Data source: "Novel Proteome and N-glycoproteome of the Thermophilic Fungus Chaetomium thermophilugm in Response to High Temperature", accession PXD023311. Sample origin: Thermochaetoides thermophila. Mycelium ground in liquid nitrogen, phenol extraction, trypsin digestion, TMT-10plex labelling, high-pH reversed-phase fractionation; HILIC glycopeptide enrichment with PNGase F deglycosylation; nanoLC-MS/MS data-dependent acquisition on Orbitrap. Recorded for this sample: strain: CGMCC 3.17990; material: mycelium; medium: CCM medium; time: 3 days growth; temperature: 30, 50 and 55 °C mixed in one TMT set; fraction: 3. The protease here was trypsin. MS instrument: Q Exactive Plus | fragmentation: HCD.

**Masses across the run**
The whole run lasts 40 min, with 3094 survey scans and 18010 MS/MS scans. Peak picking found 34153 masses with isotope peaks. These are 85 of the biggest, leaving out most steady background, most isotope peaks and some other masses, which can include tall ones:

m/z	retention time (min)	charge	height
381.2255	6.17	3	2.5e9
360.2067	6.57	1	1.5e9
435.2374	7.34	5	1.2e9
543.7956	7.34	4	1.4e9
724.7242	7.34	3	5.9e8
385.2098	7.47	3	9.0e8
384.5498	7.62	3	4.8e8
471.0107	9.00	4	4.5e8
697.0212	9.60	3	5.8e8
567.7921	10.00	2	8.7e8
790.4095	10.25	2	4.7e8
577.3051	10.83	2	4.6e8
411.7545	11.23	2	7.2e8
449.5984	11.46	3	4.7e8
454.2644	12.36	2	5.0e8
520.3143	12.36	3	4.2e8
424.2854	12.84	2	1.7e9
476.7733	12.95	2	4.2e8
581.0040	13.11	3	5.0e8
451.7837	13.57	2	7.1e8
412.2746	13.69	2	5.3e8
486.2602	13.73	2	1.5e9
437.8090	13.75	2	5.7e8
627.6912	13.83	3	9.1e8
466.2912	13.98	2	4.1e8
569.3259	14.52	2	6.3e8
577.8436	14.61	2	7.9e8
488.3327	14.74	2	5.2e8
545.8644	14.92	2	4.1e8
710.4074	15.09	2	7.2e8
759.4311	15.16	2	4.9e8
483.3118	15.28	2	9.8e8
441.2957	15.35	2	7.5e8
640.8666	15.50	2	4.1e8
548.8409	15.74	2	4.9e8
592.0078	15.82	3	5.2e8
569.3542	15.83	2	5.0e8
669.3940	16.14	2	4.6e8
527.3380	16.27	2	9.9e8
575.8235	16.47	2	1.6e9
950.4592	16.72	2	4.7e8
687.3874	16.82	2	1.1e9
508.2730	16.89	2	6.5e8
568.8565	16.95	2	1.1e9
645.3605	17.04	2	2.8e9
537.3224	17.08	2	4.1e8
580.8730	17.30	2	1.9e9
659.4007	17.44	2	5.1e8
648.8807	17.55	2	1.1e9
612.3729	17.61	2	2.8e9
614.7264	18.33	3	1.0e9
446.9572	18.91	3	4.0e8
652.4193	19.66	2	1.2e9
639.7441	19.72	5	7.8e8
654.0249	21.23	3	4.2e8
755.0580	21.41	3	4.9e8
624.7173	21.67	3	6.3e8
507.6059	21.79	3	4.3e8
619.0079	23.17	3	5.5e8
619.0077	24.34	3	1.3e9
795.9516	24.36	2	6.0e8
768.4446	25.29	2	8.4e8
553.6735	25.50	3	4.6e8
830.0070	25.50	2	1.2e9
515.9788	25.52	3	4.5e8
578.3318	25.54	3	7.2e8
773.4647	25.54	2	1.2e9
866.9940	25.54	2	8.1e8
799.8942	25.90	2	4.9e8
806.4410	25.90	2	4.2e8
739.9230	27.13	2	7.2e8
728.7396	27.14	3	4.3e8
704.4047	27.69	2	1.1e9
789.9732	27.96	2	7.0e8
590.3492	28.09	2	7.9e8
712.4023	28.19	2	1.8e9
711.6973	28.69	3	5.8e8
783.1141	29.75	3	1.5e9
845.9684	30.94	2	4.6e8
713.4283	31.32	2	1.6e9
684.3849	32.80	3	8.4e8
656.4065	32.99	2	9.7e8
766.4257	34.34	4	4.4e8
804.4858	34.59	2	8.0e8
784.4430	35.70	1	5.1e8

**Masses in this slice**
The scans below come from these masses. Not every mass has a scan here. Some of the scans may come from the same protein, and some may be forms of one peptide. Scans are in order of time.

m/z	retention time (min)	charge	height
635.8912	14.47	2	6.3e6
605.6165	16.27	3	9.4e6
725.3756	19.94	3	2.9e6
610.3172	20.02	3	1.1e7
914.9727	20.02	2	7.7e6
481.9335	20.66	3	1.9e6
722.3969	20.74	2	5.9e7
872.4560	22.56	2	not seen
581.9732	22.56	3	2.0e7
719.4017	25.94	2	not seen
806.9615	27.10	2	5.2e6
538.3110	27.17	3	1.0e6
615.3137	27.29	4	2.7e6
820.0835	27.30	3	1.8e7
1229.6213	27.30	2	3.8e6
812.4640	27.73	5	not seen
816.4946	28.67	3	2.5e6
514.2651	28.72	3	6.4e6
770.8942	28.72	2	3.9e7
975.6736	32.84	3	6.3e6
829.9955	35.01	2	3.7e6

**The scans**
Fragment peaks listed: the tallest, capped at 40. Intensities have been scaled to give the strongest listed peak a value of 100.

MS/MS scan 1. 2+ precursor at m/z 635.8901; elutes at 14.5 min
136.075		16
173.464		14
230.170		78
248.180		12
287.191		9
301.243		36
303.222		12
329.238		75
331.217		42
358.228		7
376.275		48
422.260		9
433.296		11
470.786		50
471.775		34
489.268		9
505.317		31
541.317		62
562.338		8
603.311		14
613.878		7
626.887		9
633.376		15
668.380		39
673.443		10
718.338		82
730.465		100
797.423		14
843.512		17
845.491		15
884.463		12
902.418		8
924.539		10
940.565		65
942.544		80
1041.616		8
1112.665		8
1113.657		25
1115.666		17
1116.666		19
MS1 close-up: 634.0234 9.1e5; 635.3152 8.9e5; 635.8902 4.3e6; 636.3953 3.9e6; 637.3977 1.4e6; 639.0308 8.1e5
Peptide candidates: {"[+229.1629]-TPPIAEGK[+229.1629]": 0.99}
Source protein: MINDY deubiquitinase domain-containing protein (CTHT_0001620, G0RZ41, Chaetomium thermophilum)
Fragment ions:
136.075		16 [?]
173.464		14 [?]
230.170		78 [cleaved tag]
248.180		12 [?]
287.191		9 [?]
301.243		36 [?]
303.222		12 [a1+]
329.238		75 [?]
331.217		42 [b1+]
358.228		7 [?]
376.275		48 [y1+]
422.260		9 [y6++]
433.296		11 [y2+]
470.786		50 [y7++]
471.775		34 [?]
489.268		9 [?]
505.317		31 [?]
541.317		62 [?]
562.338		8 [y3+]
603.311		14 [?]
613.878		7 [?]
626.887		9 [precursor-H2O++]
633.376		15 [y4+]
668.380		39 [?]
673.443		10 [?]
718.338		82 [?]
730.465		100 [?]
797.423		14 [?]
843.512		17 [y6+]
845.491		15 [?]
884.463		12 [?]
902.418		8 [?]
924.539		10 [?]
940.565		65 [y7+]
942.544		80 [?]
1041.616		8 [?]
1112.665		8 [?]
1113.657		25 [?]
1115.666		17 [?]
1116.666		19 [?]

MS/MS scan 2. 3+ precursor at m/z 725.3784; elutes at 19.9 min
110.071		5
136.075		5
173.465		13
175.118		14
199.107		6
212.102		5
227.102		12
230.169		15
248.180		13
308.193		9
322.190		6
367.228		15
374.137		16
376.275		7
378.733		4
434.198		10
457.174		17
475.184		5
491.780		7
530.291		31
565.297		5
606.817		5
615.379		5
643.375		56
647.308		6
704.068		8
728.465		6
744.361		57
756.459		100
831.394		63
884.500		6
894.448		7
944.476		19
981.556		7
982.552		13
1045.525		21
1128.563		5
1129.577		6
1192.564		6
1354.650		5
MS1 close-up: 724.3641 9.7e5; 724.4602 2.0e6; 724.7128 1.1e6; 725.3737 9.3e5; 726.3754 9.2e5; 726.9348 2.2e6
Peptide candidates: {"[+229.1629]-HYILPEM[+15.9949]TLSPNVGSDR": 0.90}
Source protein: Ran-specific GTPase-activating protein 1-like protein (CTHT_0026550, G0S6K6, Chaetomium thermophilum)
Fragment ions:
110.071		5 [immonium H]
136.075		5 [immonium Y]
173.465		13 [?]
175.118		14 [y1+]
199.107		6 [internal PE-CO]
212.102		5 [internal PN]
227.102		12 [internal PE]
230.169		15 [cleaved tag]
248.180		13 [?]
308.193		9 [?]
322.190		6 [b3++]
367.228		15 [b1+]
374.137		16 [internal PEM[+15.9949]]
376.275		7 [?]
378.733		4 [b4++]
434.198		10 [y4+]
457.174		17 [?]
475.184		5 [internal PEM[+15.9949]T]
491.780		7 [b6++]
530.291		31 [b2+]
565.297		5 [b7++]
606.817		5 [b8-H2O++]
615.379		5 [a3+]
643.375		56 [b3+]
647.308		6 [y6+]
704.068		8 [?]
728.465		6 [a4+]
744.361		57 [y7+]
756.459		100 [b4+]
831.394		63 [y8+]
884.500		6 [?]
894.448		7 [?]
944.476		19 [y9+]
981.556		7 [?]
982.552		13 [b6+]
1045.525		21 [y10+]
1128.563		5 [y11-CH4SO+]
1129.577		6 [?]
1192.564		6 [y11+]
1354.650		5 [y13-CH4SO+]

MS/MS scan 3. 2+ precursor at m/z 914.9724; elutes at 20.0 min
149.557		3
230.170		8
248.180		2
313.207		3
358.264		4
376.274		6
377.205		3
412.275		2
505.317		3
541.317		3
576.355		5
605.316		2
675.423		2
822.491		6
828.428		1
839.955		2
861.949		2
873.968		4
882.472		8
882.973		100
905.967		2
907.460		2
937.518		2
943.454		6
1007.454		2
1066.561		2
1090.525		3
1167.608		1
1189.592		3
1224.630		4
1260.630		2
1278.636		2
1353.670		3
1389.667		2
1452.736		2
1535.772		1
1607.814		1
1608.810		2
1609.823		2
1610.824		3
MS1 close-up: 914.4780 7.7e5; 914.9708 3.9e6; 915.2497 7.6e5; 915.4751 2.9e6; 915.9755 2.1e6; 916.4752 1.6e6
Peptide candidates: {"[+229.1629]-M[+15.9949]VEGTEDFVAEK[+229.1629]": 0.99}
Source protein: Translation initiation factor RLI1 (RLI1, G0SEV9, Chaetomium thermophilum)
Fragment ions:
149.557		3 [?]
230.170		8 [cleaved tag]
248.180		2 [?]
313.207		3 [?]
358.264		4 [y1-H2O+]
376.274		6 [y1+]
377.205		3 [b1+]
412.275		2 [b2-CH4SO+]
505.317		3 [y2+]
541.317		3 [b3-CH4SO+]
576.355		5 [y3+]
605.316		2 [b3+]
675.423		2 [y4+]
822.491		6 [y5+]
828.428		1 [b6-CH4SO+]
839.955		2 [?]
861.949		2 [?]
873.968		4 [?]
882.472		8 [?]
882.973		100 [precursor-CH4SO++]
905.967		2 [precursor-H2O++]
907.460		2 [?]
937.518		2 [y6+]
943.454		6 [b7-CH4SO+]
1007.454		2 [b7+]
1066.561		2 [y7+]
1090.525		3 [b8-CH4SO+]
1167.608		1 [y8+]
1189.592		3 [b9-CH4SO+]
1224.630		4 [y9+]
1260.630		2 [b10-CH4SO+]
1278.636		2 [?]
1353.670		3 [y10+]
1389.667		2 [b11-CH4SO+]
1452.736		2 [y11+]
1535.772		1 [?]
1607.814		1 [?]
1608.810		2 [?]
1609.823		2 [?]
1610.824		3 [?]

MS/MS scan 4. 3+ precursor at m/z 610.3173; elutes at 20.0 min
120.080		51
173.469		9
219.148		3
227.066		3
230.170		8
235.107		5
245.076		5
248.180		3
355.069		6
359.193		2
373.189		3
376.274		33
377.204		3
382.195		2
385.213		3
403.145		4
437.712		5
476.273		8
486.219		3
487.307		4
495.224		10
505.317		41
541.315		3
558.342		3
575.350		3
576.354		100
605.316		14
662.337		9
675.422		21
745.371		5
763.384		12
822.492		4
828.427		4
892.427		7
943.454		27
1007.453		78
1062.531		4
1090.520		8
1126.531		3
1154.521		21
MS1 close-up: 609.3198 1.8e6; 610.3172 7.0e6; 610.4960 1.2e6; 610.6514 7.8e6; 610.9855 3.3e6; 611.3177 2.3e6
Same neutral mass as scan 3, in a different charge state and at about the same time. The peaks in common include scan 3's b1+, b3+, b7+, y1+, y2+, y3+, y4+ and y5+.
Peptide candidates: {"[+229.1629]-M[+15.9949]VEGTEDFVAEK[+229.1629]": 0.99}
Source protein: Translation initiation factor RLI1 (RLI1, G0SEV9, Chaetomium thermophilum)
Fragment ions:
120.080		51 [immonium F]
173.469		9 [?]
219.148		3 [?]
227.066		3 [internal ED-H2O]
230.170		8 [cleaved tag]
235.107		5 [?]
245.076		5 [internal ED]
248.180		3 [?]
355.069		6 [?]
359.193		2 [?]
373.189		3 [?]
376.274		33 [y1+]
377.204		3 [b1+]
382.195		2 [?]
385.213		3 [?]
403.145		4 [internal GTED]
437.712		5 [?]
476.273		8 [b2+]
486.219		3 [?]
487.307		4 [y2-H2O+]
495.224		10 [?]
505.317		41 [y2+]
541.315		3 [b3-CH4SO+]
558.342		3 [y3-H2O+]
575.350		3 [?]
576.354		100 [y3+]
605.316		14 [b3+]
662.337		9 [b4+]
675.422		21 [y4+]
745.371		5 [b5-H2O+]
763.384		12 [b5+]
822.492		4 [y5+]
828.427		4 [b6-CH4SO+]
892.427		7 [b6+]
943.454		27 [b7-CH4SO+]
1007.453		78 [b7+]
1062.531		4 [?]
1090.520		8 [b8-CH4SO+]
1126.531		3 [a8+]
1154.521		21 [b8+]

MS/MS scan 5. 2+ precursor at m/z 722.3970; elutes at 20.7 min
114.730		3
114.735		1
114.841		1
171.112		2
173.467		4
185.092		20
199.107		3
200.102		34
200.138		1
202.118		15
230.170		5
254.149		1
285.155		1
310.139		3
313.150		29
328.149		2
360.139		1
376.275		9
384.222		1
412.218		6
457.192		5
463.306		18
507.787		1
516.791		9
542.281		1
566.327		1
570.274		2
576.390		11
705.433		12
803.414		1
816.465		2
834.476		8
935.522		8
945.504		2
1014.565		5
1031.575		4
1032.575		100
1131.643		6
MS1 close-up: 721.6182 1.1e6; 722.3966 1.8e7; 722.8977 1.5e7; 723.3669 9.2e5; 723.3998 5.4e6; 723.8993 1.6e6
Peptide candidates: {"[+42.0106]-AAQVPTEELSK[+229.1629]": 0.99}
Source protein: Methionine aminopeptidase 2 (CTHT_0063100, G0SEA9, Chaetomium thermophilum)
Fragment ions:
114.730		3 [?]
114.735		1 [?]
114.841		1 [?]
171.112		2 [internal PT-CO]
173.467		4 [?]
185.092		20 [b2+]
199.107		3 [internal PT]
200.102		34 [internal AQ]
200.138		1 [?]
202.118		15 [?]
230.170		5 [cleaved tag]
254.149		1 [?]
285.155		1 [a3+]
310.139		3 [internal PTE-H2O]
313.150		29 [b3+]
328.149		2 [internal PTE]
360.139		1 [internal TEE]
376.275		9 [y1+]
384.222		1 [a4+]
412.218		6 [b4+]
457.192		5 [internal PTEE]
463.306		18 [y2+]
507.787		1 [y7-H2O++]
516.791		9 [y7++]
542.281		1 [?]
566.327		1 [y8++]
570.274		2 [internal PTEEL]
576.390		11 [y3+]
705.433		12 [y4+]
803.414		1 [?]
816.465		2 [y5-H2O+]
834.476		8 [y5+]
935.522		8 [y6+]
945.504		2 [?]
1014.565		5 [y7-H2O+]
1031.575		4 [?]
1032.575		100 [y7+]
1131.643		6 [y8+]

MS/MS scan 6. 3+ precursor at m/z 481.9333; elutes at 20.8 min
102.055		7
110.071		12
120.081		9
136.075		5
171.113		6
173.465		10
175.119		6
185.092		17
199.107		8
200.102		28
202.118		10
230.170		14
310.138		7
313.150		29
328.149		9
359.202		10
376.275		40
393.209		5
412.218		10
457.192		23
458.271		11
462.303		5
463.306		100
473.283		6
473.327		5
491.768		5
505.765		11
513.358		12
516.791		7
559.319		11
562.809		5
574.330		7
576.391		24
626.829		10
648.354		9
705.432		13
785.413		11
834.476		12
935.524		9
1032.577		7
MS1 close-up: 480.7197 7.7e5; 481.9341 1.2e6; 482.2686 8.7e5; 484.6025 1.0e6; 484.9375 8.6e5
The same neutral mass as scan 5, in a different charge state and at about the same time. The peaks in common include scan 5's y1+, y2+, y3+, y4+, y5+, y6+, y7+ and y7++.
Peptide candidates: {"[+42.0106]-AAQVPTEELSK[+229.1629]": 0.99}
Source protein: Methionine aminopeptidase 2 (CTHT_0063100, G0SEA9, Chaetomium thermophilum)
Fragment ions:
102.055		7 [immonium E]
110.071		12 [?]
120.081		9 [?]
136.075		5 [?]
171.113		6 [internal PT-CO]
173.465		10 [?]
175.119		6 [?]
185.092		17 [b2+]
199.107		8 [internal PT]
200.102		28 [internal AQ]
202.118		10 [?]
230.170		14 [cleaved tag]
310.138		7 [internal PTE-H2O]
313.150		29 [b3+]
328.149		9 [internal PTE]
359.202		10 [?]
376.275		40 [y1+]
393.209		5 [?]
412.218		10 [b4+]
457.192		23 [internal PTEE]
458.271		11 [?]
462.303		5 [?]
463.306		100 [y2+]
473.283		6 [?]
473.327		5 [?]
491.768		5 [?]
505.765		11 [?]
513.358		12 [?]
516.791		7 [y7++]
559.319		11 [?]
562.809		5 [?]
574.330		7 [?]
576.391		24 [y3+]
626.829		10 [?]
648.354		9 [?]
705.432		13 [y4+]
785.413		11 [?]
834.476		12 [y5+]
935.524		9 [y6+]
1032.577		7 [y7+]

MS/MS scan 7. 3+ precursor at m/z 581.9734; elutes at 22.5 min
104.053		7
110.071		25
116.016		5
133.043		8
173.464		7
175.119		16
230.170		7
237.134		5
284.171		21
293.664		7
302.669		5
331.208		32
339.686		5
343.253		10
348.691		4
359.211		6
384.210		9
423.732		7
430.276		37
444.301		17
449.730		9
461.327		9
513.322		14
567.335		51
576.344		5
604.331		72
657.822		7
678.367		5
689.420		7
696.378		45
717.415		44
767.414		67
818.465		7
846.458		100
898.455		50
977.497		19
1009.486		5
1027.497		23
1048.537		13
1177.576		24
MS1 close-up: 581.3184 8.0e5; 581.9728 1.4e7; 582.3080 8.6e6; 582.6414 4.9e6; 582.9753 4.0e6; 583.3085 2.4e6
Peptide candidates: {"[+229.1629]-ITC[+57.0215]LEMAEHVGVR": 0.99}
Source protein: sphingolipid C(9)-methyltransferase (CTHT_0071450, G0SFN1, Chaetomium thermophilum)
Fragment ions:
104.053		7 [immonium M]
110.071		25 [immonium H]
116.016		5 [?]
133.043		8 [immonium C(cam)]
173.464		7 [?]
175.119		16 [y1+]
230.170		7 [cleaved tag]
237.134		5 [internal HV]
284.171		21 [y5++]
293.664		7 [?]
302.669		5 [?]
331.208		32 [y3+]
339.686		5 [y6-H2O++]
343.253		10 [b1+]
348.691		4 [y6++]
359.211		6 [?]
384.210		9 [y7++]
423.732		7 [?]
430.276		37 [y4+]
444.301		17 [b2+]
449.730		9 [y8++]
461.327		9 [?]
513.322		14 [?]
567.335		51 [y5+]
576.344		5 [?]
604.331		72 [b3+]
657.822		7 [b9++]
678.367		5 [y6-H2O+]
689.420		7 [a4+]
696.378		45 [y6+]
717.415		44 [b4+]
767.414		67 [y7+]
818.465		7 [a5+]
846.458		100 [b5+]
898.455		50 [y8+]
977.497		19 [b6+]
1009.486		5 [y9-H2O+]
1027.497		23 [y9+]
1048.537		13 [b7+]
1177.576		24 [b8+]

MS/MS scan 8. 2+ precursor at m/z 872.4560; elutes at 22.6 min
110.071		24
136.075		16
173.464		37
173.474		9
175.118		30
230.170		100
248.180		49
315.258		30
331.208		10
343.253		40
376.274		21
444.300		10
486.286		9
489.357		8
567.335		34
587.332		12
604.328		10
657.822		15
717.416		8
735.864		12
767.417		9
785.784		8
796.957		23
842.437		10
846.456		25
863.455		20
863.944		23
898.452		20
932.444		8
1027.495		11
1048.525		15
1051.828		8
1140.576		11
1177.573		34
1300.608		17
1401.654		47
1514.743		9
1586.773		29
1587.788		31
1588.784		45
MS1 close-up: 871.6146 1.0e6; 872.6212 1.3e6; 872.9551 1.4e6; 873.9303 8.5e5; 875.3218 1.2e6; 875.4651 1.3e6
The same neutral mass as scan 7, in a different charge state and at about the same time. The peaks in common include scan 7's b8+, b9++, y1+, y3+, y5+, y7+, y8+ and y9+.
Peptide candidates: {"[+229.1629]-ITC[+57.0215]LEMAEHVGVR": 0.99}
Source protein: sphingolipid C(9)-methyltransferase (CTHT_0071450, G0SFN1, Chaetomium thermophilum)
Fragment ions:
110.071		24 [immonium H]
136.075		16 [?]
173.464		37 [?]
173.474		9 [?]
175.118		30 [y1+]
230.170		100 [cleaved tag]
248.180		49 [?]
315.258		30 [a1+]
331.208		10 [y3+]
343.253		40 [b1+]
376.274		21 [?]
444.300		10 [b2+]
486.286		9 [?]
489.357		8 [?]
567.335		34 [y5+]
587.332		12 [?]
604.328		10 [b3+]
657.822		15 [b9++]
717.416		8 [b4+]
735.864		12 [b11++]
767.417		9 [y7+]
785.784		8 [?]
796.957		23 [?]
842.437		10 [?]
846.456		25 [b5+]
863.455		20 [precursor-H2O++]
863.944		23 [precursor-NH3++]
898.452		20 [y8+]
932.444		8 [?]
1027.495		11 [y9+]
1048.525		15 [b7+]
1051.828		8 [?]
1140.576		11 [y10+]
1177.573		34 [b8+]
1300.608		17 [y11+]
1401.654		47 [y12+]
1514.743		9 [?]
1586.773		29 [?]
1587.788		31 [?]
1588.784		45 [?]

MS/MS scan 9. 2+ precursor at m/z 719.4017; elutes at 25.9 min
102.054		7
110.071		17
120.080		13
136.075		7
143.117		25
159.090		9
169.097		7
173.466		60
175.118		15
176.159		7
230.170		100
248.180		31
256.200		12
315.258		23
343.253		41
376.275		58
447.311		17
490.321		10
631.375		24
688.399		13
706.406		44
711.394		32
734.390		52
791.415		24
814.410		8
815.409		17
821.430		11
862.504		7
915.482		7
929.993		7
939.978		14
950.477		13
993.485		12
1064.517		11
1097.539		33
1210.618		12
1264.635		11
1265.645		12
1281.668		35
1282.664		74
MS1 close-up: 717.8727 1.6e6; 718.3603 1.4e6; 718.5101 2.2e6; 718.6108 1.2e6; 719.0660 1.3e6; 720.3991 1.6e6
Peptide candidates: no reliable match

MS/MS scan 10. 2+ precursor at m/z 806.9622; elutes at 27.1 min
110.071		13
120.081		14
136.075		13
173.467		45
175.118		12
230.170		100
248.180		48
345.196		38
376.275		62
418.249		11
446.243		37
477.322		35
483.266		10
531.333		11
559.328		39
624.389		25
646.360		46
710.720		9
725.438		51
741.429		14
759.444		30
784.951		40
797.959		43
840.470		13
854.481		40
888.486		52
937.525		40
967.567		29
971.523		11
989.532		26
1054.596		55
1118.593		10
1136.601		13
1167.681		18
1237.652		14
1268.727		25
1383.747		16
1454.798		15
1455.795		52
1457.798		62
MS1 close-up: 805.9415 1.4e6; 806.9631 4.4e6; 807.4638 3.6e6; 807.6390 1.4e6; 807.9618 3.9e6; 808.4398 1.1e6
Peptide candidates: {"[+229.1629]-DTLSLETFTK[+229.1629]": 0.99}
Source protein: Peroxisomal biogenesis factor 3-like protein (CTHT_0023210, G0S4R0, Chaetomium thermophilum)
Fragment ions:
110.071		13 [?]
120.081		14 [immonium F]
136.075		13 [?]
173.467		45 [?]
175.118		12 [?]
230.170		100 [cleaved tag]
248.180		48 [?]
345.196		38 [b1+]
376.275		62 [y1+]
418.249		11 [a2+]
446.243		37 [b2+]
477.322		35 [y2+]
483.266		10 [?]
531.333		11 [a3+]
559.328		39 [b3+]
624.389		25 [y3+]
646.360		46 [b4+]
710.720		9 [?]
725.438		51 [y4+]
741.429		14 [b5-H2O+]
759.444		30 [b5+]
784.951		40 [?]
797.959		43 [precursor-H2O++]
840.470		13 [?]
854.481		40 [y5+]
888.486		52 [b6+]
937.525		40 [?]
967.567		29 [y6+]
971.523		11 [b7-H2O+]
989.532		26 [b7+]
1054.596		55 [y7+]
1118.593		10 [b8-H2O+]
1136.601		13 [b8+]
1167.681		18 [y8+]
1237.652		14 [b9+]
1268.727		25 [y9+]
1383.747		16 [?]
1454.798		15 [?]
1455.795		52 [?]
1457.798		62 [?]

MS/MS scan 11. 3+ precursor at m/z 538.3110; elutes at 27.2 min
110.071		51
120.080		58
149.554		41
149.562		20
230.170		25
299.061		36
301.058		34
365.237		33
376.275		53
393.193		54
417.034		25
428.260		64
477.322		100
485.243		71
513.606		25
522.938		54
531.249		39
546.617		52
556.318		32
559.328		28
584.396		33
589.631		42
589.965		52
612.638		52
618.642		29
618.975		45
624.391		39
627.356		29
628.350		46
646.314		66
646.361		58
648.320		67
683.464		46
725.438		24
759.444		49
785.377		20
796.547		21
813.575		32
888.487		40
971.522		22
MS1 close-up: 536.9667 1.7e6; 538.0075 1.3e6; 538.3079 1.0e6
Same neutral mass as scan 10, in a different charge state and at about the same time. The peaks in common include that scan's b3+, b4+, b5+, b6+, y1+, y2+, y3+ and y4+.
Peptide candidates: {"[+229.1629]-DTLSLETFTK[+229.1629]": 0.99}
Source protein: Peroxisomal biogenesis factor 3-like protein (CTHT_0023210, G0S4R0, Chaetomium thermophilum)
Fragment ions:
110.071		51 [?]
120.080		58 [immonium F]
149.554		41 [?]
149.562		20 [?]
230.170		25 [cleaved tag]
299.061		36 [?]
301.058		34 [?]
365.237		33 [?]
376.275		53 [y1+]
393.193		54 [?]
417.034		25 [?]
428.260		64 [?]
477.322		100 [y2+]
485.243		71 [?]
513.606		25 [?]
522.938		54 [?]
531.249		39 [?]
546.617		52 [?]
556.318		32 [?]
559.328		28 [b3+]
584.396		33 [?]
589.631		42 [?]
589.965		52 [?]
612.638		52 [?]
618.642		29 [?]
618.975		45 [?]
624.391		39 [y3+]
627.356		29 [?]
628.350		46 [b4-H2O+]
646.314		66 [?]
646.361		58 [b4+]
648.320		67 [?]
683.464		46 [?]
725.438		24 [y4+]
759.444		49 [b5+]
785.377		20 [?]
796.547		21 [?]
813.575		32 [?]
888.487		40 [b6+]
971.522		22 [b7-H2O+]

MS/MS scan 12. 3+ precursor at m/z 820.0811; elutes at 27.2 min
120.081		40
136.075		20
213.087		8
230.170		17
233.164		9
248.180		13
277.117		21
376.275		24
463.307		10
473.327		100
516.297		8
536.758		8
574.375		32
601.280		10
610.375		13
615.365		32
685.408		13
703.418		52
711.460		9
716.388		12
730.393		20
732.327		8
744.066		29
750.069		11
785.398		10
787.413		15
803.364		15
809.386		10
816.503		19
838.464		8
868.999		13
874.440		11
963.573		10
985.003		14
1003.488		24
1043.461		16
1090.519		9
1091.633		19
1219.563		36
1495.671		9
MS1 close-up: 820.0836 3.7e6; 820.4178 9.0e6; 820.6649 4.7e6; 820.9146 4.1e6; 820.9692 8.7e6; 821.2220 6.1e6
Peptide candidates: {"[+229.1629]-AQSVN[+0.9840]GSESEFEFIETPK[+229.1629]": 0.99}
Source protein: sphingolipid C(9)-methyltransferase (CTHT_0071450, G0SFN1, Chaetomium thermophilum)
Fragment ions:
120.081		40 [immonium F]
136.075		20 [?]
213.087		8 [?]
230.170		17 [cleaved tag]
233.164		9 [?]
248.180		13 [?]
277.117		21 [internal EF]
376.275		24 [y1+]
463.307		10 [?]
473.327		100 [y2+]
516.297		8 [b3+]
536.758		8 [?]
574.375		32 [y3+]
601.280		10 [?]
610.375		13 [?]
615.365		32 [b4+]
685.408		13 [y4-H2O+]
703.418		52 [y4+]
711.460		9 [?]
716.388		12 [?]
730.393		20 [b5+]
732.327		8 [?]
744.066		29 [?]
750.069		11 [?]
785.398		10 [?]
787.413		15 [b6+]
803.364		15 [?]
809.386		10 [?]
816.503		19 [y5+]
838.464		8 [?]
868.999		13 [?]
874.440		11 [b7+]
963.573		10 [y6+]
985.003		14 [?]
1003.488		24 [b8+]
1043.461		16 [?]
1090.519		9 [b9+]
1091.633		19 [?]
1219.563		36 [b10+]
1495.671		9 [b12+]

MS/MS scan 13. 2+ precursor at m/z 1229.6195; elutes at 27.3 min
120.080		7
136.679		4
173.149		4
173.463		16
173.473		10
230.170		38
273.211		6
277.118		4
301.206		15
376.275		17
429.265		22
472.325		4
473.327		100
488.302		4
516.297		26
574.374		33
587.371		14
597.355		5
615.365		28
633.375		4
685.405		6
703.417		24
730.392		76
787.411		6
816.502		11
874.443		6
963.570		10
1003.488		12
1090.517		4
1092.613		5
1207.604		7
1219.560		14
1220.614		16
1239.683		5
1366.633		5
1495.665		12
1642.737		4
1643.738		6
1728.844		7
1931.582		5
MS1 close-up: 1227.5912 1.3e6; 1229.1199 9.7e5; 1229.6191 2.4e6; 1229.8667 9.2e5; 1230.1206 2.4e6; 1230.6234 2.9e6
Same neutral mass as scan 12, at another charge and at about the same time. Recurring here: that scan's b10+, b12+, y1+, y2+, y3+, y4+, y5+ and y6+.
Peptide candidates: {"[+229.1629]-AQSVN[+0.9840]GSESEFEFIETPK[+229.1629]": 0.99}
Source protein: sphingolipid C(9)-methyltransferase (CTHT_0071450, G0SFN1, Chaetomium thermophilum)
Fragment ions:
120.080		7 [immonium F]
136.679		4 [?]
173.149		4 [?]
173.463		16 [?]
173.473		10 [?]
230.170		38 [cleaved tag]
273.211		6 [a1+]
277.118		4 [internal EF]
301.206		15 [b1+]
376.275		17 [y1+]
429.265		22 [b2+]
472.325		4 [?]
473.327		100 [y2+]
488.302		4 [a3+]
516.297		26 [b3+]
574.374		33 [y3+]
587.371		14 [a4+]
597.355		5 [b4-H2O+]
615.365		28 [b4+]
633.375		4 [?]
685.405		6 [y4-H2O+]
703.417		24 [y4+]
730.392		76 [b5+]
787.411		6 [b6+]
816.502		11 [y5+]
874.443		6 [b7+]
963.570		10 [y6+]
1003.488		12 [b8+]
1090.517		4 [b9+]
1092.613		5 [y7+]
1207.604		7 [?]
1219.560		14 [b10+]
1220.614		16 [precursor-H2O++]
1239.683		5 [y8+]
1366.633		5 [b11+]
1495.665		12 [b12+]
1642.737		4 [b13+]
1643.738		6 [b13+ isotope]
1728.844		7 [y13+]
1931.582		5 [?]

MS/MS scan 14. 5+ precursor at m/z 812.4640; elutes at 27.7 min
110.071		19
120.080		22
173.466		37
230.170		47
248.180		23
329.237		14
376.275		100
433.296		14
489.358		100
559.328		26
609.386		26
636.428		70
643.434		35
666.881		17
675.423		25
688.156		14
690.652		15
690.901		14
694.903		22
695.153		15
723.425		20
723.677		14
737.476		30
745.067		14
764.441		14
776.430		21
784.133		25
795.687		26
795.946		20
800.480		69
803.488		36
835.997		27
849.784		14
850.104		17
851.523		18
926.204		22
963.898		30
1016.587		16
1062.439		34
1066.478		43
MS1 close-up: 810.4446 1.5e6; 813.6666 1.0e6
Peptide candidates: {"[+229.1629]-VIVFDGK[+229.1629]PGIDAHANK[+229.1629]PESLLTGC[+57.0215]NTFLK[+229.1629]": 0.99}
Source protein: Translation initiation factor RLI1 (RLI1, G0SEV9, Chaetomium thermophilum)
Fragment ions:
110.071		19 [immonium H]
120.080		22 [immonium F]
173.466		37 [?]
230.170		47 [cleaved tag]
248.180		23 [?]
329.237		14 [b1+]
376.275		100 [y1+]
433.296		14 [?]
489.358		100 [y2+]
559.328		26 [?]
609.386		26 [b7++]
636.428		70 [y3+]
643.434		35 [?]
666.881		17 [?]
675.423		25 [?]
688.156		14 [?]
690.652		15 [?]
690.901		14 [?]
694.903		22 [?]
695.153		15 [?]
723.425		20 [?]
723.677		14 [?]
737.476		30 [y4+]
745.067		14 [?]
764.441		14 [?]
776.430		21 [?]
784.133		25 [b16+++]
795.687		26 [?]
795.946		20 [?]
800.480		69 [b11++]
803.488		36 [b5+]
835.997		27 [b12++]
849.784		14 [?]
850.104		17 [?]
851.523		18 [y5+]
926.204		22 [b20+++]
963.898		30 [b21+++]
1016.587		16 [b23+++]
1062.439		34 [?]
1066.478		43 [?]

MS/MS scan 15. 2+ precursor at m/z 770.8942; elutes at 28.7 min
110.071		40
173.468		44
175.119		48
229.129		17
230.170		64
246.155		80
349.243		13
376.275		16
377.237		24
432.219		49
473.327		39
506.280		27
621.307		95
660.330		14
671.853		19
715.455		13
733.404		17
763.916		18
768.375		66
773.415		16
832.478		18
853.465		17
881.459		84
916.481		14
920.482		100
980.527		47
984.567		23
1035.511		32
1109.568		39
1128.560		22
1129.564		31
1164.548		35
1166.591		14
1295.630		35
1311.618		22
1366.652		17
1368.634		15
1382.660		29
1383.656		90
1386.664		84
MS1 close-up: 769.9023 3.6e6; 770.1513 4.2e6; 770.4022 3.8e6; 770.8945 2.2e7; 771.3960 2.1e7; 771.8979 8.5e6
Peptide candidates: {"[+229.1629]-FEDFIVEGEAR": 0.99}
Source protein: GST N-terminal domain-containing protein (CTHT_0068990, G0SH75, Chaetomium thermophilum)
Fragment ions:
110.071		40 [?]
173.468		44 [?]
175.119		48 [y1+]
229.129		17 [y2-NH3+]
230.170		64 [cleaved tag]
246.155		80 [y2+]
349.243		13 [a1+]
376.275		16 [?]
377.237		24 [b1+]
432.219		49 [y4+]
473.327		39 [?]
506.280		27 [b2+]
621.307		95 [b3+]
660.330		14 [y6+]
671.853		19 [?]
715.455		13 [?]
733.404		17 [?]
763.916		18 [?]
768.375		66 [b4+]
773.415		16 [y7+]
832.478		18 [?]
853.465		17 [a5+]
881.459		84 [b5+]
916.481		14 [?]
920.482		100 [y8+]
980.527		47 [b6+]
984.567		23 [?]
1035.511		32 [y9+]
1109.568		39 [b7+]
1128.560		22 [?]
1129.564		31 [?]
1164.548		35 [y10+]
1166.591		14 [b8+]
1295.630		35 [b9+]
1311.618		22 [?]
1366.652		17 [?]
1368.634		15 [?]
1382.660		29 [?]
1383.656		90 [?]
1386.664		84 [?]

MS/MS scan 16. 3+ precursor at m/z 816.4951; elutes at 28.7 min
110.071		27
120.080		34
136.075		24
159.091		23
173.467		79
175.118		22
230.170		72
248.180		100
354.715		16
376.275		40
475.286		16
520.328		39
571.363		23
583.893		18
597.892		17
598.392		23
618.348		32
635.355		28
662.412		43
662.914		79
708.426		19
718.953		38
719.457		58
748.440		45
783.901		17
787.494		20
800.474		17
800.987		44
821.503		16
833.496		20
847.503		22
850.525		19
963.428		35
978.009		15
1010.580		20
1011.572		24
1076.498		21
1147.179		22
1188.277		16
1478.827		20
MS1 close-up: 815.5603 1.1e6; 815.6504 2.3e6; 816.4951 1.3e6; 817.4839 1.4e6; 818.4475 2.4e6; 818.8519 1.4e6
Peptide candidates: not identified

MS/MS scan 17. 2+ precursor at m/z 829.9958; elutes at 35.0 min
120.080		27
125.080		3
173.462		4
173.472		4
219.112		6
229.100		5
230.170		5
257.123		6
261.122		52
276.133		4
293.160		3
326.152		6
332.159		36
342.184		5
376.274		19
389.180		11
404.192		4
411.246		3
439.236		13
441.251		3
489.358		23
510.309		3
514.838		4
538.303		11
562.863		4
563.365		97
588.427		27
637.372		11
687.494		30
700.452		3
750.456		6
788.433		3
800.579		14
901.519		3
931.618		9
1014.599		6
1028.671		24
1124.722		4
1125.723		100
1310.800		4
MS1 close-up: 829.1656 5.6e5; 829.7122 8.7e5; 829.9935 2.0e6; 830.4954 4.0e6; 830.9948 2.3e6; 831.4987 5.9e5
Peptide candidates: unidentified

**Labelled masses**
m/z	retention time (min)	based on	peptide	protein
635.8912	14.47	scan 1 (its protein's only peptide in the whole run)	[+229.1629]-TPPIAEGK[+229.1629]	MINDY deubiquitinase domain-containing protein (G0RZ41) (rests on one peptide)
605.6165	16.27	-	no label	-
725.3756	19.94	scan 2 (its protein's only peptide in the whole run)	[+229.1629]-HYILPEM[+15.9949]TLSPNVGSDR	Ran-specific GTPase-activating protein 1-like protein (G0S6K6) (rests on one peptide)
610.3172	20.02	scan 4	[+229.1629]-M[+15.9949]VEGTEDFVAEK[+229.1629]	RLI1
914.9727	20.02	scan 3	[+229.1629]-M[+15.9949]VEGTEDFVAEK[+229.1629]	RLI1
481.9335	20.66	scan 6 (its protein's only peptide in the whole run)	[+42.0106]-AAQVPTEELSK[+229.1629]	Methionine aminopeptidase 2 (G0SEA9) (rests on one peptide)
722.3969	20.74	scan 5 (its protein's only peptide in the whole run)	[+42.0106]-AAQVPTEELSK[+229.1629]	Methionine aminopeptidase 2 (G0SEA9) (rests on one peptide)
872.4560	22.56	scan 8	[+229.1629]-ITC[+57.0215]LEMAEHVGVR	sphingolipid C(9)-methyltransferase (G0SFN1)
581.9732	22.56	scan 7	[+229.1629]-ITC[+57.0215]LEMAEHVGVR	sphingolipid C(9)-methyltransferase (G0SFN1)
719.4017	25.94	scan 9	no label	-
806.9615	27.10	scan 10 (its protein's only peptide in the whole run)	[+229.1629]-DTLSLETFTK[+229.1629]	Peroxisomal biogenesis factor 3-like protein (G0S4R0) (rests on one peptide)
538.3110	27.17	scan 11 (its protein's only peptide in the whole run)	[+229.1629]-DTLSLETFTK[+229.1629]	Peroxisomal biogenesis factor 3-like protein (G0S4R0) (rests on one peptide)
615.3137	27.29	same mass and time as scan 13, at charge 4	[+229.1629]-AQSVN[+0.9840]GSESEFEFIETPK[+229.1629]	sphingolipid C(9)-methyltransferase (G0SFN1)
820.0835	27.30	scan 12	[+229.1629]-AQSVN[+0.9840]GSESEFEFIETPK[+229.1629]	sphingolipid C(9)-methyltransferase (G0SFN1)
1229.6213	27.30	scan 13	[+229.1629]-AQSVN[+0.9840]GSESEFEFIETPK[+229.1629]	sphingolipid C(9)-methyltransferase (G0SFN1)
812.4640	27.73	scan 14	[+229.1629]-VIVFDGK[+229.1629]PGIDAHANK[+229.1629]PESLLTGC[+57.0215]NTFLK[+229.1629]	RLI1
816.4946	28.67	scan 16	no label	-
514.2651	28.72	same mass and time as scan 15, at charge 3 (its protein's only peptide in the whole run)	[+229.1629]-FEDFIVEGEAR	GST N-terminal domain-containing protein (G0SH75) (rests on one peptide)
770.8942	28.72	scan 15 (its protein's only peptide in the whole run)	[+229.1629]-FEDFIVEGEAR	GST N-terminal domain-containing protein (G0SH75) (rests on one peptide)
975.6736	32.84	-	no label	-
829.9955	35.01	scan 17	no label	-

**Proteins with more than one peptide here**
- Scans 3, 4 and 14: 2 peptides of Translation initiation factor RLI1 (RLI1, G0SEV9, Chaetomium thermophilum). These scans cover residues 336-347 and 535-563 of its 611 residues.
- Scans 7, 8, 12 and 13: 2 peptides of sphingolipid C(9)-methyltransferase (CTHT_0071450, G0SFN1, Chaetomium thermophilum). These scans cover residues 4-21 and 333-345 of its 527 residues.